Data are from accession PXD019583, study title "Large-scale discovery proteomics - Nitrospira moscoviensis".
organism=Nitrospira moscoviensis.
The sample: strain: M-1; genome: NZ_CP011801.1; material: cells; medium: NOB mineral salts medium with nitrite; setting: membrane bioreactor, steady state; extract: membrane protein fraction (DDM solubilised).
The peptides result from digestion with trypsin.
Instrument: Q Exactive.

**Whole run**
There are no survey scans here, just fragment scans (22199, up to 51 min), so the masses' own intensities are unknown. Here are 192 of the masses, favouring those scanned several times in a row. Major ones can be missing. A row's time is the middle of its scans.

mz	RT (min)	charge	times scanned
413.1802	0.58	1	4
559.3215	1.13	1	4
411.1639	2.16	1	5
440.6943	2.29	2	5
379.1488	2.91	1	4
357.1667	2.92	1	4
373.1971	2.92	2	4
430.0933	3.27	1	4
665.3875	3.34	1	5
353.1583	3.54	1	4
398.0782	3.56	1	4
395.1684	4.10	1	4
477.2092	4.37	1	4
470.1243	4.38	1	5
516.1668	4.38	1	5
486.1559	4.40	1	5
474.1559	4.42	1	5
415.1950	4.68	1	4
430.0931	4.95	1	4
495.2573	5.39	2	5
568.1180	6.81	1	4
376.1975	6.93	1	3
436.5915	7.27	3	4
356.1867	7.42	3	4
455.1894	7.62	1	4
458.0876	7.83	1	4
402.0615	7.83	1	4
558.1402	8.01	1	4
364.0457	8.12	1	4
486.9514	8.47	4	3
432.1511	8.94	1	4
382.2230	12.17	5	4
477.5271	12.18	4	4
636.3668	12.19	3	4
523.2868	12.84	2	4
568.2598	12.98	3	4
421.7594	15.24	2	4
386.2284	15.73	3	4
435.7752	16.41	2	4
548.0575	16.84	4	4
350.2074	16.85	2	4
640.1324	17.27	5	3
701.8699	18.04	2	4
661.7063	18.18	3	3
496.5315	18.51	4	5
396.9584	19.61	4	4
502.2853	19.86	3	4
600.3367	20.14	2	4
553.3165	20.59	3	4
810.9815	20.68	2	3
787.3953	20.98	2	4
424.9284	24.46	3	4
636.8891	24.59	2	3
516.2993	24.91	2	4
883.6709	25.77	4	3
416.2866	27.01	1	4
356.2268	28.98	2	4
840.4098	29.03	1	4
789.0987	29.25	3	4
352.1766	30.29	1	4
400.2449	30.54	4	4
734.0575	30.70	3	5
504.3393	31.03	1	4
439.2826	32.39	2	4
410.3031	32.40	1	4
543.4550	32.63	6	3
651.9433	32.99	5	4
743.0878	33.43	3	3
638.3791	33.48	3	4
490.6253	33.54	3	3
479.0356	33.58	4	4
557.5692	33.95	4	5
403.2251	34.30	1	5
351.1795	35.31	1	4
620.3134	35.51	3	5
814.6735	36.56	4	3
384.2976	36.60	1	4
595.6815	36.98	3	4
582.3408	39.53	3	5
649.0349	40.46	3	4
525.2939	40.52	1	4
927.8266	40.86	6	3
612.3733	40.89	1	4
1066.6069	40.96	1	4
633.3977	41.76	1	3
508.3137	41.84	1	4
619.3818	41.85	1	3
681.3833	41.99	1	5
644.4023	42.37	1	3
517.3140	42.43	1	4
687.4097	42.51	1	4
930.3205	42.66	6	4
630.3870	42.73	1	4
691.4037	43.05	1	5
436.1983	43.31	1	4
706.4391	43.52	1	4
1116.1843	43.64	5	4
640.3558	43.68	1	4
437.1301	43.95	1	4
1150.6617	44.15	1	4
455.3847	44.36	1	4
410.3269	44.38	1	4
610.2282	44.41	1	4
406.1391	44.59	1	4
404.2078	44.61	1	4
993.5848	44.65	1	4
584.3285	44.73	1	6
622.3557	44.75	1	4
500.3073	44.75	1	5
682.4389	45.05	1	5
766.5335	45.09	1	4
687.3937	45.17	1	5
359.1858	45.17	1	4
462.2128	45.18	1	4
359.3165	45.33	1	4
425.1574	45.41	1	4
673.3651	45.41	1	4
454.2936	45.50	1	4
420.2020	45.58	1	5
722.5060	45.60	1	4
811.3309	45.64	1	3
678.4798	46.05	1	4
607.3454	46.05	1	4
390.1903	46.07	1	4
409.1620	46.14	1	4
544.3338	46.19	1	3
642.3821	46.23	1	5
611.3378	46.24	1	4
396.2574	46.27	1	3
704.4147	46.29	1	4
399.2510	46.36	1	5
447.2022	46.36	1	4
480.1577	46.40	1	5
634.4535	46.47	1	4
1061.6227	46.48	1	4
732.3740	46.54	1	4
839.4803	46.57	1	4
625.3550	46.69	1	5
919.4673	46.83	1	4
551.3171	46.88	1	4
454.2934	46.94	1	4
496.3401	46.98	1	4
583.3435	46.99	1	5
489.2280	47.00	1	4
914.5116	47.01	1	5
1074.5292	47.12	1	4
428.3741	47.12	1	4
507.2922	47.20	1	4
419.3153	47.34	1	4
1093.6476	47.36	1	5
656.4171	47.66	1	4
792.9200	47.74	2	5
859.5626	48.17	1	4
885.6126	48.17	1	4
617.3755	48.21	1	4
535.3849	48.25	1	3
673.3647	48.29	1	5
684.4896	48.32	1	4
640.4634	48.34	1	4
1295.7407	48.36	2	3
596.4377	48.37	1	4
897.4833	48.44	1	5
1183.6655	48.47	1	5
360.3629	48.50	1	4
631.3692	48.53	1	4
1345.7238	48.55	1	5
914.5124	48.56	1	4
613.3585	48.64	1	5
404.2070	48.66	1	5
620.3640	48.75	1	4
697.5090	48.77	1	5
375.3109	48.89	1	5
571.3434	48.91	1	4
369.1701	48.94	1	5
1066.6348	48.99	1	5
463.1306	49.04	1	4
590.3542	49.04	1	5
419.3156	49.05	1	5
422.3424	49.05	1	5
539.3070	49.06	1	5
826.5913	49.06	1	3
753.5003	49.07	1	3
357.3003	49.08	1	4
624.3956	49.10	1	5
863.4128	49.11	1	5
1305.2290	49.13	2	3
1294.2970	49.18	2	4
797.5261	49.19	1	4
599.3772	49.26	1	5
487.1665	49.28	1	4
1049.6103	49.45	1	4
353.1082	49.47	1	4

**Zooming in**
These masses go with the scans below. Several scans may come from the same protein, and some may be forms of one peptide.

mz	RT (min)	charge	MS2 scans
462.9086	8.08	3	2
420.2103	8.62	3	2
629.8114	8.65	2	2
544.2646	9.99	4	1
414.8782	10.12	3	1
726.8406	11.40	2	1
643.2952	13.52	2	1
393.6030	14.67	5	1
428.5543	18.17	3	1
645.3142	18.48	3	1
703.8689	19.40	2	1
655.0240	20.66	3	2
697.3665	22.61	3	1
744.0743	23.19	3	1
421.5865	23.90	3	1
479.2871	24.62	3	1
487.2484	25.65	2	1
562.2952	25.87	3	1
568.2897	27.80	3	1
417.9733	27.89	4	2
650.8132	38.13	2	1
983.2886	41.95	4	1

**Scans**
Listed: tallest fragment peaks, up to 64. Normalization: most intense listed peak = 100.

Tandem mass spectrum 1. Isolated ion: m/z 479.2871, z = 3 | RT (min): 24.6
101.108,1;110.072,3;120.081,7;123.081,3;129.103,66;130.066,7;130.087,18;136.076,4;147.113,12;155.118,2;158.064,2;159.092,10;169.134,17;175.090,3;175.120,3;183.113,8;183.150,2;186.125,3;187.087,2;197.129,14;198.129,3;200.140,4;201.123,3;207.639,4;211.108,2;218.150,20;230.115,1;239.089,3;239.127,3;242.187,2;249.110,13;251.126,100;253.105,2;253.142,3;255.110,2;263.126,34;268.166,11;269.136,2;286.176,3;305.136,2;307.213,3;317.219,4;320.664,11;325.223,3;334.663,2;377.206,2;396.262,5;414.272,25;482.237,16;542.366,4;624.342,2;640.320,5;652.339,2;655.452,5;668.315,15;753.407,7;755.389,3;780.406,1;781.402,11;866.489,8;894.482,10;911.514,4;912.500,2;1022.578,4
Ranked matches:
1) [Gln->pyro-Glu]-QVDRWILKPVAK, probability 0.99
From: Putative VacJ-like lipoprotein (NITMOv2_4549, A0A0K2GJ00)
Fragment ions: y1 = 147.11, y2 = 218.15, y3 = 317.22, y4 = 414.27, y4^2 = 207.64, y5 = 542.37, y6 = 655.45, b2 = 211.11, b4 = 482.24, b5 = 668.32, b5^2 = 334.66, b6 = 781.40, b7 = 894.48, b8 = 1022.58, y1-18 = 129.10, y1-17 = 130.09, y2-18 = 200.14, y2-17 = 201.12, y4-18 = 396.26, a2 = 183.11, a5 = 640.32, a6 = 753.41, a7 = 866.49, internal-PVA = 268.17, internal-KPV = 325.22, imm. K = 101.11, imm. W = 159.09

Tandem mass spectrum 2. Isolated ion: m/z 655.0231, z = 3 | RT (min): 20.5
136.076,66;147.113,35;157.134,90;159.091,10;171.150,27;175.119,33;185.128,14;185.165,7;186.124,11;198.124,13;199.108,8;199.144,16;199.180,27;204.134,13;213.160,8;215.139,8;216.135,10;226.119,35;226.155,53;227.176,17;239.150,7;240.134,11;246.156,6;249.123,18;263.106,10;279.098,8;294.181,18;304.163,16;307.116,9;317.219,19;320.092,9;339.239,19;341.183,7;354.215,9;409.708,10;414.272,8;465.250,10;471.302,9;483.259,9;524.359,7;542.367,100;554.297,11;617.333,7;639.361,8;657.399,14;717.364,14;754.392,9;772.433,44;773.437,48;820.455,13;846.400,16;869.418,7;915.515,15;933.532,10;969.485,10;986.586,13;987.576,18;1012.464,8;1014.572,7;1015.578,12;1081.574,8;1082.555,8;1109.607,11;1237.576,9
Ranked matches:
1) AIPQKEAYELYDPKIGK, probability 0.99
From: Alginate export domain-containing protein (NITMOv2_4425, A0A0K2GIM6)
Fragment ions: y1 = 147.11, y2 = 204.13, y3 = 317.22, y5 = 542.37, y6 = 657.40, y7 = 820.46, y8 = 933.53, b2 = 185.13, y2-18 = 186.12, a2 = 157.13, internal-PKI = 339.24, internal-DPK = 341.18, internal-PQK = 354.22, internal-PQKE = 483.26, internal-PQKEA = 554.30, imm. Y = 136.08

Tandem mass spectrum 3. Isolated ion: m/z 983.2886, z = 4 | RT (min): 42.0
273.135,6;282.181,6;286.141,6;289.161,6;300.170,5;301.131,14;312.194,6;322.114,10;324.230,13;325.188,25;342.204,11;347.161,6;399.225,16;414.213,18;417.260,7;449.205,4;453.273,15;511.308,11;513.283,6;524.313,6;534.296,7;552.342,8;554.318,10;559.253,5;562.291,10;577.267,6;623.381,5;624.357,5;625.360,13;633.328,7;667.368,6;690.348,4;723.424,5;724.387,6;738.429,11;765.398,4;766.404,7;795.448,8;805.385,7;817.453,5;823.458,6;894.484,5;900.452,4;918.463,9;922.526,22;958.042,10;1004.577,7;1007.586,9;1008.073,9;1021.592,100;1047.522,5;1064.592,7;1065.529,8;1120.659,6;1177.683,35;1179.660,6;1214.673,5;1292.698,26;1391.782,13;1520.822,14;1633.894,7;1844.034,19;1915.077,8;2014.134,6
Ranked matches:
1) DLLGYAGDIFLNPIN[Deamidated]WLVAPIIEVDGVPSVIAHKNR, probability 0.75
2) DLLGYAGDIFLN[Deamidated]PINWLVAPIIEVDGVPSVIAHKNR, probability 0.10
3) DLLGYAGDIFLNPINWLVAPIIEVDGVPSVIAHKNR picked at isotope +1, probability 0.05
The extra dalton could be deamidation or an isotope peak.
From: Putative VacJ-like lipoprotein (NITMOv2_4549, A0A0K2GJ00)
Fragment ions (first sequence): y2 = 289.16, y3 = 417.26, y4 = 554.32, y5 = 625.36, y6 = 738.43, y9 = 1021.59, y9^2 = 511.31, y10 = 1120.66, y11 = 1177.68, y12 = 1292.70, y13 = 1391.78, y14 = 1520.82, y15 = 1633.89, y15^2 = 817.45, y17 = 1844.03, y17^2 = 922.53, y18 = 1915.08, y18^2 = 958.04, y19 = 2014.13, y19^2 = 1007.59, y22^2 = 1214.67, b3 = 342.20, b4 = 399.23, b5 = 562.29, b6 = 633.33, b7 = 690.35, b8 = 805.39, b9 = 918.46, b10 = 1065.53, y9-17 = 1004.58, b9-18 = 900.45, b10-18 = 1047.52, a5 = 534.30, internal-API = 282.18, internal-GDI = 286.14, internal-WL = 300.17, internal-PII = 324.23, internal-LNP = 325.19, internal-PIIE = 453.27, internal-PIIEV = 552.34, internal-PIIEVD = 667.37

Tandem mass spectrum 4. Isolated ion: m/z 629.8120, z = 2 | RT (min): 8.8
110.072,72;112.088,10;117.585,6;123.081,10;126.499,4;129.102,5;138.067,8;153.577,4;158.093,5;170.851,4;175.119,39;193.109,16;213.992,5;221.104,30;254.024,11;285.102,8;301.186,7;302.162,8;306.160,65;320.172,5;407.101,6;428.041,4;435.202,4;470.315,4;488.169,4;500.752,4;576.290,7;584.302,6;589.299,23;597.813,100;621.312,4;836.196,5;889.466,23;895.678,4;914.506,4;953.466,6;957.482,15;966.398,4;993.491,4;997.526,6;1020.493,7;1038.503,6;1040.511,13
Ranked matches:
1) HM[Oxidation]VGNRIEMR, probability 0.90
From: Alginate export domain-containing protein (NITMOv2_4425, A0A0K2GIM6)
Fragment ions: y1 = 175.12, y2 = 306.16, y3 = 435.20, b2 = 285.10, b8 = 953.47, y1-17 = 158.09, b2-64 = 221.10, b3-64 = 320.17, b8-64 = 889.47, precursor-64^2 = 597.81, imm. H = 110.07, imm. R-17 = 112.09

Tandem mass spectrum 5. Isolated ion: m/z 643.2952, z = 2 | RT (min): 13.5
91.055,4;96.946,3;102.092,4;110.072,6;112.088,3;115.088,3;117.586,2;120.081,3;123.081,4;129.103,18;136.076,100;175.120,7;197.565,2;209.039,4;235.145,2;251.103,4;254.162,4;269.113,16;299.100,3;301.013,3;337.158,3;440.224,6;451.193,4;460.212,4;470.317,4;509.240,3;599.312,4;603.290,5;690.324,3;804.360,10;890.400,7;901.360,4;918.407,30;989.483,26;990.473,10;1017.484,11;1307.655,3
Ranked matches:
1) RPGEYSNNVYS, probability 0.99
From: Putative Signal peptide peptidase SppA (NITMOv2_3323, A0A0K2GFI8)
Fragment ions: y2 = 269.11, b2 = 254.16, b4 = 440.22, b5 = 603.29, b6 = 690.32, b7 = 804.36, b8 = 918.41, b9 = 1017.48, b9^2 = 509.24, y2-18 = 251.10, b8-17^2 = 451.19, a9 = 989.48, imm. R-17 = 112.09, imm. Y = 136.08

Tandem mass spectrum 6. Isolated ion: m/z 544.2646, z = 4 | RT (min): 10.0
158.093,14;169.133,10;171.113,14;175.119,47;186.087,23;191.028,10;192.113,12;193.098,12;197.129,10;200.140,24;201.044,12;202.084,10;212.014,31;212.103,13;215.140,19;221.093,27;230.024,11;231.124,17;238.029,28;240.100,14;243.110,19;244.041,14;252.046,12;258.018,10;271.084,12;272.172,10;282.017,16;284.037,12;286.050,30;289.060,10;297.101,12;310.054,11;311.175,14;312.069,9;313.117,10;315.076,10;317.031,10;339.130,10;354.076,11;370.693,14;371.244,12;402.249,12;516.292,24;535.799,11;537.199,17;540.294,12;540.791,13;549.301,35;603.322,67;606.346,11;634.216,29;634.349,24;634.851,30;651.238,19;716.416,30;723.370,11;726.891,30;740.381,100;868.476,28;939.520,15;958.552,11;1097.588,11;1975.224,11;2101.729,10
Ranked matches:
1) YGSNDNAGQGLGTAKHSNQVR, probability 0.99
From: Alginate export domain-containing protein (NITMOv2_4425, A0A0K2GIM6)
Fragment ions: y1 = 175.12, y3 = 402.25, y4 = 516.29, y5 = 603.32, y6 = 740.38, y6^2 = 370.69, y7 = 868.48, y8 = 939.52, y10 = 1097.59, y10^2 = 549.30, y12^2 = 634.35, y14^2 = 726.89, b2 = 221.09, b5 = 537.20, b6 = 651.24, y1-17 = 158.09, y10-18^2 = 540.29, y10-17^2 = 540.79, b6-17 = 634.22, a2 = 193.10, internal-GL = 171.11, internal-NA = 186.09, internal-AK = 200.14, internal-SN = 202.08, internal-NQ = 243.11, y12^2 iso1 = 634.85

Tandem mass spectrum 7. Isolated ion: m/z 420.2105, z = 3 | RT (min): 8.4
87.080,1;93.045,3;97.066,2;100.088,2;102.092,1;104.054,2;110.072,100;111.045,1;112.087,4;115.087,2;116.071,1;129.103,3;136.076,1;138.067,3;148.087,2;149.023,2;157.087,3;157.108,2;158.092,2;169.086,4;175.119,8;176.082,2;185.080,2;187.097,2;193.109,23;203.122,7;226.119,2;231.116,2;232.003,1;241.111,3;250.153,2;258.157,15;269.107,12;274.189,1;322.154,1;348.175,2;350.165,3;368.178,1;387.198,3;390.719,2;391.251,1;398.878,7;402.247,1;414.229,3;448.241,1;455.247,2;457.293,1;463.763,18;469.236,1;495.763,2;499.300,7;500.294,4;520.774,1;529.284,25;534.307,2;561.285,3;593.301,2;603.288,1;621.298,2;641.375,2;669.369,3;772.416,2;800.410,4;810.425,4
Ranked matches:
1) HMVGNRIEM[Oxidation]R, probability 0.99
From: Alginate export domain-containing protein (NITMOv2_4425, A0A0K2GIM6)
Fragment ions: y1 = 175.12, y2 = 322.15, y8^2 = 495.76, y9^2 = 561.29, b2 = 269.11, b3 = 368.18, b6^2 = 348.18, b8^2 = 469.24, y1-18 = 157.11, y1-17 = 158.09, y2-64 = 258.16, y3-64 = 387.20, y8-64^2 = 463.76, y9-64^2 = 529.28, b3-18 = 350.17, a2 = 241.11, precursor-64^3 = 398.88, internal-MV-28 = 203.12, internal-MV = 231.12, imm. M = 104.05, imm. H = 110.07, imm. R-17 = 112.09

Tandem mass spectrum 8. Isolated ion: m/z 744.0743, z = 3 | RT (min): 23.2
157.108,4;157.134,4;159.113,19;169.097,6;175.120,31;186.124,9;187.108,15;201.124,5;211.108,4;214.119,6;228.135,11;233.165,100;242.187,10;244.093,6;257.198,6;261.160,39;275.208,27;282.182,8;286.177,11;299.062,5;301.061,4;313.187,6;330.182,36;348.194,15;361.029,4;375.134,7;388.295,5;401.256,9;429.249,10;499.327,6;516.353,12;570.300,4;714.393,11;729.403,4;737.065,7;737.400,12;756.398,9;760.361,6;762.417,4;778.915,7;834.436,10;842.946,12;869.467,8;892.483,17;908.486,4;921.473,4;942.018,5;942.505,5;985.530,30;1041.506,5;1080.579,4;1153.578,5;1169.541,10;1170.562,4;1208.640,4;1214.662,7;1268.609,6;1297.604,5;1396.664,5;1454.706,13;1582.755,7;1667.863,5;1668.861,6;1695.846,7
Ranked matches:
1) FLSVVQEGRPNLQMDQIKK, probability 0.99
From: Putative Signal peptide peptidase SppA (NITMOv2_3323, A0A0K2GFI8)
Fragment ions: y2 = 275.21, y3 = 388.30, y4 = 516.35, y6 = 762.42, y10 = 1214.66, y12^2 = 714.39, y13^2 = 778.92, y14^2 = 842.95, y15^2 = 892.48, y16^2 = 942.02, y17^2 = 985.53, b2 = 261.16, b3 = 348.19, y2-18 = 257.20, y4-17 = 499.33, y14-17 = 1667.86, y14-17^2 = 834.44, b3-18 = 330.18, b4-18 = 429.25, a2 = 233.17, internal-SV-28 = 159.11, internal-SV-18 = 169.10, internal-SV = 187.11, internal-LS = 201.12, internal-VQ = 228.14, internal-IK = 242.19, internal-DQ = 244.09, internal-SVV = 286.18, internal-QMD = 375.13, y14-17 iso1 = 1668.86

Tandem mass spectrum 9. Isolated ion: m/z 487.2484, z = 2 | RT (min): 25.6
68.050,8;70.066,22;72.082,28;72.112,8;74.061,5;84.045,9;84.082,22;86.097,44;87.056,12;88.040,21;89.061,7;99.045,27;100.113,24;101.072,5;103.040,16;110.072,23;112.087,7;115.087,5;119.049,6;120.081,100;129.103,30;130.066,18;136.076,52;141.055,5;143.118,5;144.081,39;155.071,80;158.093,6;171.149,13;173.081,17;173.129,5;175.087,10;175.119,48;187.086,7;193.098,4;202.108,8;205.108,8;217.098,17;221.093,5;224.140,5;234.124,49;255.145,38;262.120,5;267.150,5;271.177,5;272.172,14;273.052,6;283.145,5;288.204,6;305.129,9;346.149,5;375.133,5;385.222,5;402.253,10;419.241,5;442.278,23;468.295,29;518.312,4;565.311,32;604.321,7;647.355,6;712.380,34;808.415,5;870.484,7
Ranked matches:
1) NFFYNLR, probability 0.99
From: Putative VacJ-like lipoprotein (NITMOv2_4549, A0A0K2GJ00)
Fragment ions: y1 = 175.12, y2 = 288.20, y4 = 565.31, y5 = 712.38, b2 = 262.12, y1-17 = 158.09, y2-17 = 271.18, y3-17 = 385.22, a1 = 87.06, a2 = 234.12, imm. L/I = 86.10, imm. R-17 = 112.09, imm. F = 120.08, imm. Y = 136.08

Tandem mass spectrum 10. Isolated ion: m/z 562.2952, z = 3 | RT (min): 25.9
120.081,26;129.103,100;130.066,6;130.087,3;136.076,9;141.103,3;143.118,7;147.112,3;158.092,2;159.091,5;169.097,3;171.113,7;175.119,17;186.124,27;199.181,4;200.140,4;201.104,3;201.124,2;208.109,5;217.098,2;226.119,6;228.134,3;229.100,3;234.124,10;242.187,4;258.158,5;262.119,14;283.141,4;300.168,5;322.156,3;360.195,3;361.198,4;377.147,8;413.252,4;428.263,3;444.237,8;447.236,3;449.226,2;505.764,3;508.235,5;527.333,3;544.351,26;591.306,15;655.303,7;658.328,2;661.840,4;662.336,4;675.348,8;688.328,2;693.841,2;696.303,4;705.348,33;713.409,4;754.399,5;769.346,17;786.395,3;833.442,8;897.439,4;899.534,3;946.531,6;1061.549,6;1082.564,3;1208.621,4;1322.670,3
Ranked matches:
1) IGKNFDLKNFWM[Oxidation]R, probability 0.99
From: Alginate export domain-containing protein (NITMOv2_4425, A0A0K2GIM6)
Fragment ions: y1 = 175.12, y2 = 322.16, y3 = 508.24, y4 = 655.30, y5 = 769.35, y6 = 897.44, y6^2 = 449.23, y7^2 = 505.76, y10^2 = 693.84, y12^2 = 786.40, b2 = 171.11, b4 = 413.25, b6 = 675.35, y1-17 = 158.09, y2-64 = 258.16, y3-64 = 444.24, y4-64 = 591.31, y5-64 = 705.35, y6-64 = 833.44, y7-64 = 946.53, y8-64 = 1061.55, y9-64 = 1208.62, y10-64 = 1322.67, y10-64^2 = 661.84, y12-64^2 = 754.40, b3-18^2 = 141.10, b6-17 = 658.33, a2 = 143.12, internal-GKN = 300.17, internal-NFD = 377.15, internal-GKNF = 447.24, imm. F = 120.08, imm. W = 159.09, y10-64^2 iso1 = 662.34

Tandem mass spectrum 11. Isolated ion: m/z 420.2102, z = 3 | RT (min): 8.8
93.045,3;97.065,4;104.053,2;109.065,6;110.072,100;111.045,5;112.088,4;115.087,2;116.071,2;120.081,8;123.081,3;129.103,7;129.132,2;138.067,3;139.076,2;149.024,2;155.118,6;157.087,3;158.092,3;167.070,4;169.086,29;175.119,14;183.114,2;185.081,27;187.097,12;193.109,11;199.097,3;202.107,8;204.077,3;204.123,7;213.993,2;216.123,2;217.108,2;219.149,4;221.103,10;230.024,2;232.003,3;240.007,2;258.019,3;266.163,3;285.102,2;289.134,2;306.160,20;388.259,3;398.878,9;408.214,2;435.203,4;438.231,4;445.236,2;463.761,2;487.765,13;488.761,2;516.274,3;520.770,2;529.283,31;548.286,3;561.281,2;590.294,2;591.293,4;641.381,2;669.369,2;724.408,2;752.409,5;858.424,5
The same neutral mass as scan 4, at another charge and at about the same time. The peaks in common include scan 4's b2, y1, y2 and y3.
Ranked matches:
1) HM[Oxidation]VGNRIEMR, probability 0.99
From: Alginate export domain-containing protein (NITMOv2_4425, A0A0K2GIM6)
Fragment ions: y1 = 175.12, y2 = 306.16, y3 = 435.20, y4 = 548.29, y7^2 = 438.23, y8^2 = 487.77, y9^2 = 561.28, b2 = 285.10, y1-17 = 158.09, y2-17 = 289.13, y7-17 = 858.42, y9-64^2 = 529.28, b2-64 = 221.10, precursor-64^3 = 398.88, imm. M = 104.05, imm. H = 110.07, imm. R-17 = 112.09

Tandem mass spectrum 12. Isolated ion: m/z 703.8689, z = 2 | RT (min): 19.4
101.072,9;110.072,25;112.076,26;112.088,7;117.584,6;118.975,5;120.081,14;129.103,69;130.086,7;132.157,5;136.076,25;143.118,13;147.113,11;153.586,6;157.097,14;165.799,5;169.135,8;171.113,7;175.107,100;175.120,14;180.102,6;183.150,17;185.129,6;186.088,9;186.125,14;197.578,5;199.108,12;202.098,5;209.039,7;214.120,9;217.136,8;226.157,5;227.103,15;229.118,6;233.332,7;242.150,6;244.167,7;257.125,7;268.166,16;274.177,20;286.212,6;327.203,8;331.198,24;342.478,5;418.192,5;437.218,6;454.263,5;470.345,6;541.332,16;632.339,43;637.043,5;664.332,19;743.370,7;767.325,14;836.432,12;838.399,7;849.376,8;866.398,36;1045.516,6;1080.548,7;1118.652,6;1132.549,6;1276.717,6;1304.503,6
Ranked matches: none found

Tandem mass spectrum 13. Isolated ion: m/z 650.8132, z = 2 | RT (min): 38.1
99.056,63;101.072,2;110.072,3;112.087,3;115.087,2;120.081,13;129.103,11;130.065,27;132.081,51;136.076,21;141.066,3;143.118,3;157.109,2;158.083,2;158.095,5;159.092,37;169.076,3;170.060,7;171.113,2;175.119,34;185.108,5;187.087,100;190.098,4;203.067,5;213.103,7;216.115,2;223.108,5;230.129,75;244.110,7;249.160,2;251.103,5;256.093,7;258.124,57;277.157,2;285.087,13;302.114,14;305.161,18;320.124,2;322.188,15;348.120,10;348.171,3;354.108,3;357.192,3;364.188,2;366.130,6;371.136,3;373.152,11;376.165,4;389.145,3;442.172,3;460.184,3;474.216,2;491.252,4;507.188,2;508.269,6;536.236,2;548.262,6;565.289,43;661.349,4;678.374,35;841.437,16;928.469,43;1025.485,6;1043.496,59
Ranked matches:
1) AWDSYLGWFR, probability 0.99
From: Alginate export domain-containing protein (NITMOv2_4425, A0A0K2GIM6)
Fragment ions: y1 = 175.12, y2 = 322.19, y3 = 508.27, y4 = 565.29, y5 = 678.37, y6 = 841.44, y7 = 928.47, y8 = 1043.50, b2 = 258.12, b3 = 373.15, b4 = 460.18, y1-18 = 157.11, y1-17 = 158.10, y2-17 = 305.16, y4-17 = 548.26, y5-17 = 661.35, y8-18 = 1025.49, b4-18 = 442.17, a2 = 230.13, internal-LG-28 = 143.12, internal-LG = 171.11, internal-DS = 203.07, internal-GW-28 = 216.12, internal-SY-28 = 223.11, internal-GW = 244.11, internal-YL-28 = 249.16, internal-SY = 251.10, internal-YL = 277.16, internal-WD = 302.11, internal-DSY-18 = 348.12, internal-LGW = 357.19, internal-SYL = 364.19, internal-DSY = 366.13, internal-WDS-18 = 371.14, internal-WDS = 389.15, imm. R-17 = 112.09, imm. F = 120.08, imm. Y = 136.08, imm. W = 159.09

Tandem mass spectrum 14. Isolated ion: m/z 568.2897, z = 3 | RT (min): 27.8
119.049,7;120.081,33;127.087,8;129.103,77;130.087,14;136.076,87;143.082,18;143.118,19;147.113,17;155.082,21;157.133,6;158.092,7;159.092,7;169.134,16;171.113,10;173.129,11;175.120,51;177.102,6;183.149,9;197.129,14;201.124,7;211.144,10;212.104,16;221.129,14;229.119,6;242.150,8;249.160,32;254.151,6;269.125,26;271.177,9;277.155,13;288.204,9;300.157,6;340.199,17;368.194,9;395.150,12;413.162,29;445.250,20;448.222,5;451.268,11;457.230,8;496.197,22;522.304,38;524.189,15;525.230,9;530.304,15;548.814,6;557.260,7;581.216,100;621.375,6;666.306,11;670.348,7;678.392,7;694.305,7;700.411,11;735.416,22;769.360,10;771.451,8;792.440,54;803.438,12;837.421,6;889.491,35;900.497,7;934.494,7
Ranked matches:
1) PPSQDPFYAGLGQAVR, probability 0.90
From: Putative ATP synthase F0, subunit I (NITMOv2_4182, A0A0K2GIW8)
Fragment ions: y1 = 175.12, y5 = 530.30, y7 = 700.41, y8 = 771.45, b5 = 525.23, b7 = 769.36, y1-17 = 158.09, b2-18 = 177.10, a3 = 254.15, internal-AGL = 242.15, imm. F = 120.08, imm. Y = 136.08

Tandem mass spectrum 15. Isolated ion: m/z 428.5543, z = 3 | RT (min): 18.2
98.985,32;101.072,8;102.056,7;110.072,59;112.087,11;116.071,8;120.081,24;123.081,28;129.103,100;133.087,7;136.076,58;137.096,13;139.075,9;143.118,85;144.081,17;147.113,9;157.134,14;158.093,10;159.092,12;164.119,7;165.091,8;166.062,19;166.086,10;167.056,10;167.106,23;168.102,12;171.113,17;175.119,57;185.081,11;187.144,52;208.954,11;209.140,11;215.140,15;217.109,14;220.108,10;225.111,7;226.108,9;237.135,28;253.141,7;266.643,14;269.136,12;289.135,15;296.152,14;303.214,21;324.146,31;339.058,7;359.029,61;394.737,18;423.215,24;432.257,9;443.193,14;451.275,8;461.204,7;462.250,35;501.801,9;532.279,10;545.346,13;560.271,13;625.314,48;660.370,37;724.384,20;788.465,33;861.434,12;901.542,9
Ranked matches:
1) VHWHVYGVMR, probability 0.99
From: Uncharacterized protein (NITMOv2_0737, A0A0K2G889)
Fragment ions: y1 = 175.12, y4 = 462.25, y5 = 625.31, y6 = 724.38, y7 = 861.43, b2 = 237.14, b3 = 423.22, b4 = 560.27, y1-17 = 158.09, y2-17 = 289.14, a2 = 209.14, a4 = 532.28, internal-HWH = 461.20, imm. H = 110.07, imm. R-17 = 112.09, imm. Y = 136.08, imm. W = 159.09
Looks chimeric with: GLITIKDIEKR (3+), giving b2 = 171.11, y2 = 303.21, y3 = 432.26, y5 = 660.37, y6 = 788.47, y7 = 901.54

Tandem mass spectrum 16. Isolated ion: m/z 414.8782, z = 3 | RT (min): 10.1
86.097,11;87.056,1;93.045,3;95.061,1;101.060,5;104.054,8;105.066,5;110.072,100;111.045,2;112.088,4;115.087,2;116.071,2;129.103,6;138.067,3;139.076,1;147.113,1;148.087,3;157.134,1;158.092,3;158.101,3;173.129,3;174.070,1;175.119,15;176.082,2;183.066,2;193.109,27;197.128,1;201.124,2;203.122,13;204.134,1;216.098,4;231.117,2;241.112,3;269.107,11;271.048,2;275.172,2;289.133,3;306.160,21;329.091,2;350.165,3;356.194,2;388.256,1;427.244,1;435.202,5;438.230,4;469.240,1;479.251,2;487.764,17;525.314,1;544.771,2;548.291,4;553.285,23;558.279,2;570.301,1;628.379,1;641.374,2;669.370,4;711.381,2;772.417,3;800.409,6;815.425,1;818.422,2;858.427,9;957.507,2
Compared with scan 11, the neutral mass is about 16.00 Da lighter. Shared peaks include scan 11's y1, y2, y3, y4, y7^2 and y8^2. Shifted by that mass, divided by the ion's charge: that scan's b2 to 269.11, y9^2 to 553.29.
Ranked matches:
1) HMVGNRIEMR, probability 0.99
From: Alginate export domain-containing protein (NITMOv2_4425, A0A0K2GIM6)
Fragment ions: y1 = 175.12, y2 = 306.16, y3 = 435.20, y4 = 548.29, y7^2 = 438.23, y8^2 = 487.76, y9^2 = 553.29, b2 = 269.11, b8^2 = 469.24, y1-17 = 158.09, y2-17 = 289.13, y7-17 = 858.43, y8-17^2 = 479.25, y9-17^2 = 544.77, b3-18 = 350.17, a2 = 241.11, internal-MV-28 = 203.12, internal-MV = 231.12, internal-VGNR = 427.24, imm. L/I = 86.10, imm. N = 87.06, imm. M = 104.05, imm. H = 110.07, imm. R-17 = 112.09

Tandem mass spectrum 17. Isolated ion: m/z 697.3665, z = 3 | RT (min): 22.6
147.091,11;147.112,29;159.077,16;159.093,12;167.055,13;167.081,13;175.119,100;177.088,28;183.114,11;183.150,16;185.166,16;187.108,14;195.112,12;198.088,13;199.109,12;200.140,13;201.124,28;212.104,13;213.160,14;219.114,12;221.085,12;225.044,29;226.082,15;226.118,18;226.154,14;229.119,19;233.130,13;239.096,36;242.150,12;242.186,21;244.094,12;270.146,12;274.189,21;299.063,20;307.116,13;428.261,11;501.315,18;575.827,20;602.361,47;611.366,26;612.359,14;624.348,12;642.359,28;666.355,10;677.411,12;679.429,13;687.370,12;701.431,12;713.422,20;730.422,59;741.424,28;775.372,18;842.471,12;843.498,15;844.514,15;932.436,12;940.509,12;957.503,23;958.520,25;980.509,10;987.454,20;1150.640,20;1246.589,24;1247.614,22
Ranked matches:
1) VRDLGTVTDSSDIQTNIVR picked at isotope +1, probability 0.99
From: Acriflavin resistance protein acrB (acrB, A0A0K2G7X4)
Fragment ions: y1 = 175.12, y2 = 274.19, y4 = 501.32, y5 = 602.36, y6 = 730.42, y7 = 843.50, y8 = 958.52, y11 = 1247.61, b6 = 642.36, b7 = 741.42, b8 = 842.47, b9 = 957.50, b12 = 1246.59, y8-18 = 940.51, b6-18 = 624.35

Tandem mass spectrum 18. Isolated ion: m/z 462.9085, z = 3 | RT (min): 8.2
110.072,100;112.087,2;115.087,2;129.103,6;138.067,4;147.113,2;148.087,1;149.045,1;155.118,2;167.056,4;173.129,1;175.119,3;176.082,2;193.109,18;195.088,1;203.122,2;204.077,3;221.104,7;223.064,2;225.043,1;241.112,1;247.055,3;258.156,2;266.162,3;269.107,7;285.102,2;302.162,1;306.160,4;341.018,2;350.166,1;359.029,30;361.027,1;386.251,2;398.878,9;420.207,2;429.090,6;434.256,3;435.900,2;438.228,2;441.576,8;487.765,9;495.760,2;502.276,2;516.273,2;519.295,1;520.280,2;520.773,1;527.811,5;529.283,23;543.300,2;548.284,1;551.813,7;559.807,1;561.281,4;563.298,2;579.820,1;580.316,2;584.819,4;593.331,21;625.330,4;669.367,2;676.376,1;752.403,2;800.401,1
Relative to scan 4, this peptide measures about 128.09 Da heavier. The peaks in common include that scan's b2. Shifted by that mass: scan 4's y2 to 434.26 (y3 here), y3 to 563.30 (y4 here).
Ranked matches:
1) HM[Oxidation]VGNRIEMRK, probability 0.99
From: Alginate export domain-containing protein (NITMOv2_4425, A0A0K2GIM6)
Fragment ions: y1 = 147.11, y3 = 434.26, y4 = 563.30, y5 = 676.38, y8^2 = 502.28, y9^2 = 551.81, y10^2 = 625.33, b2 = 285.10, y1-18 = 129.10, y9-17^2 = 543.30, y10-64^2 = 593.33, b2-64 = 221.10, precursor-64^3 = 441.58, imm. H = 110.07, imm. R-17 = 112.09

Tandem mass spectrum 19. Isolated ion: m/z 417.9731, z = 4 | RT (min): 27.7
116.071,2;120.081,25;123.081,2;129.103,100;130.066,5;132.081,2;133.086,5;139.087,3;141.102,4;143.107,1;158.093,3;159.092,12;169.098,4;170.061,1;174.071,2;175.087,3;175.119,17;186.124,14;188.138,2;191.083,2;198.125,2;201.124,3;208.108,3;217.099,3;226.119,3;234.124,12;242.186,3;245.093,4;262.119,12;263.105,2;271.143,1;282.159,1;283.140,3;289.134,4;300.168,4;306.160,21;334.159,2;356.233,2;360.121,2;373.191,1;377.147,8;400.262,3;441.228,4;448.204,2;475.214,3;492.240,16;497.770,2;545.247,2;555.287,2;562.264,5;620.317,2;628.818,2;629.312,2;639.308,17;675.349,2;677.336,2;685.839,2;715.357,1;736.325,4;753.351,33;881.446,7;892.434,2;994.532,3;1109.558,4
Compared with scan 10, the neutral mass is about 16.00 Da lighter. The peaks in common include scan 10's b6 and y1. Shifted by that mass: scan 10's y2 to 306.16, y3 to 492.24, y4 to 639.31, y5 to 753.35, y6 to 881.45.
Ranked matches:
1) IGKNFDLKNFWMR, probability 0.99
From: Alginate export domain-containing protein (NITMOv2_4425, A0A0K2GIM6)
Fragment ions: y1 = 175.12, y2 = 306.16, y3 = 492.24, y4 = 639.31, y5 = 753.35, y6 = 881.45, y6^2 = 441.23, y7 = 994.53, y7^2 = 497.77, y8 = 1109.56, y8^2 = 555.29, y9^2 = 628.82, y10^2 = 685.84, b6 = 675.35, y1-17 = 158.09, y2-17 = 289.13, y3-17 = 475.21, y5-17 = 736.33, b3-18^2 = 141.10, b4-18^2 = 198.13, internal-GK = 186.12, internal-NF-28 = 234.12, internal-LK = 242.19, internal-NF = 262.12, internal-FD = 263.11, internal-GKN = 300.17, internal-FW = 334.16, internal-LKN = 356.23, internal-NFD = 377.15, imm. F = 120.08, imm. W = 159.09

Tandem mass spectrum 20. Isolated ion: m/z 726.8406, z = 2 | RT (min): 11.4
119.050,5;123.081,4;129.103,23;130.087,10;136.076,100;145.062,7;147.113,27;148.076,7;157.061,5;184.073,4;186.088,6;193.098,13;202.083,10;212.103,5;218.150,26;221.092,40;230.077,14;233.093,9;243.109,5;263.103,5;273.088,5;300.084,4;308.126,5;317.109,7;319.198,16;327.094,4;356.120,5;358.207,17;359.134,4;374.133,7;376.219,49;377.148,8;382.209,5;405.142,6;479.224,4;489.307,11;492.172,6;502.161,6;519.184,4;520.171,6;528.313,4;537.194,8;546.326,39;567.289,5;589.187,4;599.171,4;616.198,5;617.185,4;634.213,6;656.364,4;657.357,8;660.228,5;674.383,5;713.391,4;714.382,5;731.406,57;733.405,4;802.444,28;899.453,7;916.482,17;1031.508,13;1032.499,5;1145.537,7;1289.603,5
Against scan 6, this peptide measures about 721.36 Da lighter. The peaks in common include that scan's b2 and b5. Shifted by that mass: that scan's y7 to 147.11 (y1 here), y8 to 218.15 (y2 here), y10 to 376.22 (y4 here).
Ranked matches:
1) YGSNDNAGQGLGTAK, probability 0.99
From: Alginate export domain-containing protein (NITMOv2_4425, A0A0K2GIM6)
Fragment ions: y1 = 147.11, y2 = 218.15, y3 = 319.20, y4 = 376.22, y5 = 489.31, y6 = 546.33, y7 = 674.38, y8 = 731.41, y9 = 802.44, y10 = 916.48, y11 = 1031.51, y14 = 1289.60, b2 = 221.09, b3 = 308.13, b5 = 537.19, y1-18 = 129.10, y1-17 = 130.09, y4-18 = 358.21, y6-18 = 528.31, y7-17 = 657.36, y8-18 = 713.39, y8-17 = 714.38, y10-17 = 899.45, b4-17 = 405.14, b5-18 = 519.18, b5-17 = 520.17, b6-17 = 634.21, a2 = 193.10, internal-GS = 145.06, internal-SN-18 = 184.07, internal-NA = 186.09, internal-SN = 202.08, internal-ND = 230.08, internal-NAG = 243.11, internal-SND = 317.11, internal-GSND = 374.13, imm. Y = 136.08

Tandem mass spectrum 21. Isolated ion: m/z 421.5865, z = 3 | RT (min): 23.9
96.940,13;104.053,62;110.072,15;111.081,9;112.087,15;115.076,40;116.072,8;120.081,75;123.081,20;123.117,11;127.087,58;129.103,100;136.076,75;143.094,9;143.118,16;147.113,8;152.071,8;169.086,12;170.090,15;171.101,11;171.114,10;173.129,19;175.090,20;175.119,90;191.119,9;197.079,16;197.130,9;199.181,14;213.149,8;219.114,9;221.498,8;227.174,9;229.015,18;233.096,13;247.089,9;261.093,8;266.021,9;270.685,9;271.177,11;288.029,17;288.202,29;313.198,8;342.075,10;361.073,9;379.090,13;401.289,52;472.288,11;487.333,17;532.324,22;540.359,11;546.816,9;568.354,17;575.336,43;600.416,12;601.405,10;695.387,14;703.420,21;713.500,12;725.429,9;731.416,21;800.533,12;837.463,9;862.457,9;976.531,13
Ranked matches:
1) LGVRAAYMLIR, probability 0.99
From: Alginate export domain-containing protein (NITMOv2_4425, A0A0K2GIM6)
Fragment ions: y1 = 175.12, y2 = 288.20, y3 = 401.29, y4 = 532.32, y5 = 695.39, y7 = 837.46, y9^2 = 546.82, y10^2 = 575.34, b2 = 171.11, b6 = 568.35, b7 = 731.42, b8 = 862.46, y2-17 = 271.18, y8-17 = 976.53, a2 = 143.12, a6 = 540.36, a7 = 703.42, internal-GVR = 313.20, imm. M = 104.05, imm. R-17 = 112.09, imm. Y = 136.08

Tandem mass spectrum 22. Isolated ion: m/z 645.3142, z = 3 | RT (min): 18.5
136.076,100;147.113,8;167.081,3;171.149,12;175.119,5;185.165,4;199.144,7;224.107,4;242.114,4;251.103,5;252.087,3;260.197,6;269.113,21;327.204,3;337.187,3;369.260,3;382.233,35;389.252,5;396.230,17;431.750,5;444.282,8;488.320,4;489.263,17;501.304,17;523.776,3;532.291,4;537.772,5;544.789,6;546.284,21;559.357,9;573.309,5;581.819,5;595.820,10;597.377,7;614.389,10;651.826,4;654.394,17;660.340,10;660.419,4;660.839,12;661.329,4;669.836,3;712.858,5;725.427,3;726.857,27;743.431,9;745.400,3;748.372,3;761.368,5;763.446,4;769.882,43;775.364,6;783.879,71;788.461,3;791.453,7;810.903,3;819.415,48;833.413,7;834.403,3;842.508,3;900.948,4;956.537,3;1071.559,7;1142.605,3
Ranked matches:
1) VVMYRRPGEYSNNVYS, probability 0.90
From: Putative Signal peptide peptidase SppA (NITMOv2_3323, A0A0K2GFI8)
Fragment ions: y2 = 269.11, b2 = 199.14, b9^2 = 544.79, b11^2 = 669.84, b12^2 = 726.86, b13^2 = 783.88, b14^2 = 833.41, y2-18 = 251.10, b13-17^2 = 775.36, a2 = 171.15, imm. Y = 136.08

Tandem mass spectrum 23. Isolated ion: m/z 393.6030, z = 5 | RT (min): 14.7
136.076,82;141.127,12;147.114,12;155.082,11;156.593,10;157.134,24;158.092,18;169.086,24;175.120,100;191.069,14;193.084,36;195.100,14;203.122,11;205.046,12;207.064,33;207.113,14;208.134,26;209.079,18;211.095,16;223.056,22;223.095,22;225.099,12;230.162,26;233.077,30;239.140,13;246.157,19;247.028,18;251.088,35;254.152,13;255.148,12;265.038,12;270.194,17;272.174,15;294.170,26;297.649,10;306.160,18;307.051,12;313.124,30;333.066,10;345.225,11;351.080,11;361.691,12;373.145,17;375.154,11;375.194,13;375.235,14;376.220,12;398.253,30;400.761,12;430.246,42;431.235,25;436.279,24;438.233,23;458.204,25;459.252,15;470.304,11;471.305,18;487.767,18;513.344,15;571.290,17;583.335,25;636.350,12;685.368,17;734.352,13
Compared with scan 16, this peptide measures about 721.37 Da heavier. The peaks in common include that scan's y1, y2, y7^2 and y8^2.
Ranked matches:
1) HSNQVRHMVGNRIEMR, probability 0.90
From: Alginate export domain-containing protein (NITMOv2_4425, A0A0K2GIM6)
Fragment ions: y1 = 175.12, y2 = 306.16, y7^2 = 438.23, y8^2 = 487.77, b2 = 225.10, b6^2 = 361.69, y1-17 = 158.09

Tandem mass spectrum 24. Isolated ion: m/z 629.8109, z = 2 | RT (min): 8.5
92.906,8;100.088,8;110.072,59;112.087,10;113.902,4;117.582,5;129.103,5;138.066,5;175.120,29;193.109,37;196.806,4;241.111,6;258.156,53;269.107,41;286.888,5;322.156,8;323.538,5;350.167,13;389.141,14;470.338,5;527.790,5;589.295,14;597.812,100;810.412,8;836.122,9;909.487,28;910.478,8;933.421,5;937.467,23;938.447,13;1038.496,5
The same neutral mass as scan 7, at another charge and at about the same time. Shared peaks include scan 7's b2, y1 and y2.
Ranked matches:
1) HMVGNRIEM[Oxidation]R, probability 0.90
From: Alginate export domain-containing protein (NITMOv2_4425, A0A0K2GIM6)
Fragment ions: y1 = 175.12, y2 = 322.16, b2 = 269.11, b8 = 937.47, y2-64 = 258.16, b3-18 = 350.17, a2 = 241.11, precursor-64^2 = 597.81, imm. H = 110.07, imm. R-17 = 112.09

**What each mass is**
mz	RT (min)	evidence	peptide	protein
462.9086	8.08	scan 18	HM[Oxidation]VGNRIEMRK	Alginate export domain-containing protein (A0A0K2GIM6)
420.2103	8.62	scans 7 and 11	HM[Oxidation]VGNRIEMR	Alginate export domain-containing protein (A0A0K2GIM6)
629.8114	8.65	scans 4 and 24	HMVGNRIEM[Oxidation]R	Alginate export domain-containing protein (A0A0K2GIM6)
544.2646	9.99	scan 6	YGSNDNAGQGLGTAKHSNQVR	Alginate export domain-containing protein (A0A0K2GIM6)
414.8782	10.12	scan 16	HMVGNRIEMR	Alginate export domain-containing protein (A0A0K2GIM6)
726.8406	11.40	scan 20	YGSNDNAGQGLGTAK	Alginate export domain-containing protein (A0A0K2GIM6)
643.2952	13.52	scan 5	RPGEYSNNVYS	Putative Signal peptide peptidase SppA (A0A0K2GFI8)
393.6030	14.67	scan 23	HSNQVRHMVGNRIEMR	Alginate export domain-containing protein (A0A0K2GIM6)
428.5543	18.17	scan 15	VHWHVYGVMR	Uncharacterized protein (A0A0K2G889)
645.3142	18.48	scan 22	VVMYRRPGEYSNNVYS	Putative Signal peptide peptidase SppA (A0A0K2GFI8)
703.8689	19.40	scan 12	no label	-
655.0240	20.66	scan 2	AIPQKEAYELYDPKIGK	Alginate export domain-containing protein (A0A0K2GIM6)
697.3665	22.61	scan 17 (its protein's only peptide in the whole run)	VRDLGTVTDSSDIQTNIVR picked at isotope +1	acrB (rests on one peptide)
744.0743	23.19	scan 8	FLSVVQEGRPNLQMDQIKK	Putative Signal peptide peptidase SppA (A0A0K2GFI8)
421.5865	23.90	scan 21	LGVRAAYMLIR	Alginate export domain-containing protein (A0A0K2GIM6)
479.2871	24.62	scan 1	[Gln->pyro-Glu]-QVDRWILKPVAK	Putative VacJ-like lipoprotein (A0A0K2GJ00)
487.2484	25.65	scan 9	NFFYNLR	Putative VacJ-like lipoprotein (A0A0K2GJ00)
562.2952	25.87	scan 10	IGKNFDLKNFWM[Oxidation]R	Alginate export domain-containing protein (A0A0K2GIM6)
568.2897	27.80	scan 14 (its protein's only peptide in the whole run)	PPSQDPFYAGLGQAVR	Putative ATP synthase F0, subunit I (A0A0K2GIW8) (rests on one peptide)
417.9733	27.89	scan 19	IGKNFDLKNFWMR	Alginate export domain-containing protein (A0A0K2GIM6)
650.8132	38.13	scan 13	AWDSYLGWFR	Alginate export domain-containing protein (A0A0K2GIM6)
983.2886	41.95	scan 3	DLLGYAGDIFLNPIN[Deamidated]WLVAPIIEVDGVPSVIAHKNR (uncertain)	Putative VacJ-like lipoprotein (A0A0K2GJ00)

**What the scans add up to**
- Scans 1, 3 and 9: 3 peptides of Putative VacJ-like lipoprotein (NITMOv2_4549, A0A0K2GJ00). These scans cover residues 99-110, 126-132 and 210-245 of its 299 residues.
- Scans 2, 4, 6, 7, 10, 11, 13, 16, 18, 19, 20, 21, 23 and 24: 9 peptides of Alginate export domain-containing protein (NITMOv2_4425, A0A0K2GIM6). These scans cover residues 54-80, 195-205, 253-262 and 323-354 of its 568 residues.
- Scans 5, 8 and 22: 3 peptides of Putative Signal peptide peptidase SppA (NITMOv2_3323, A0A0K2GFI8). These scans cover residues 209-227 and 269-284 of its 317 residues.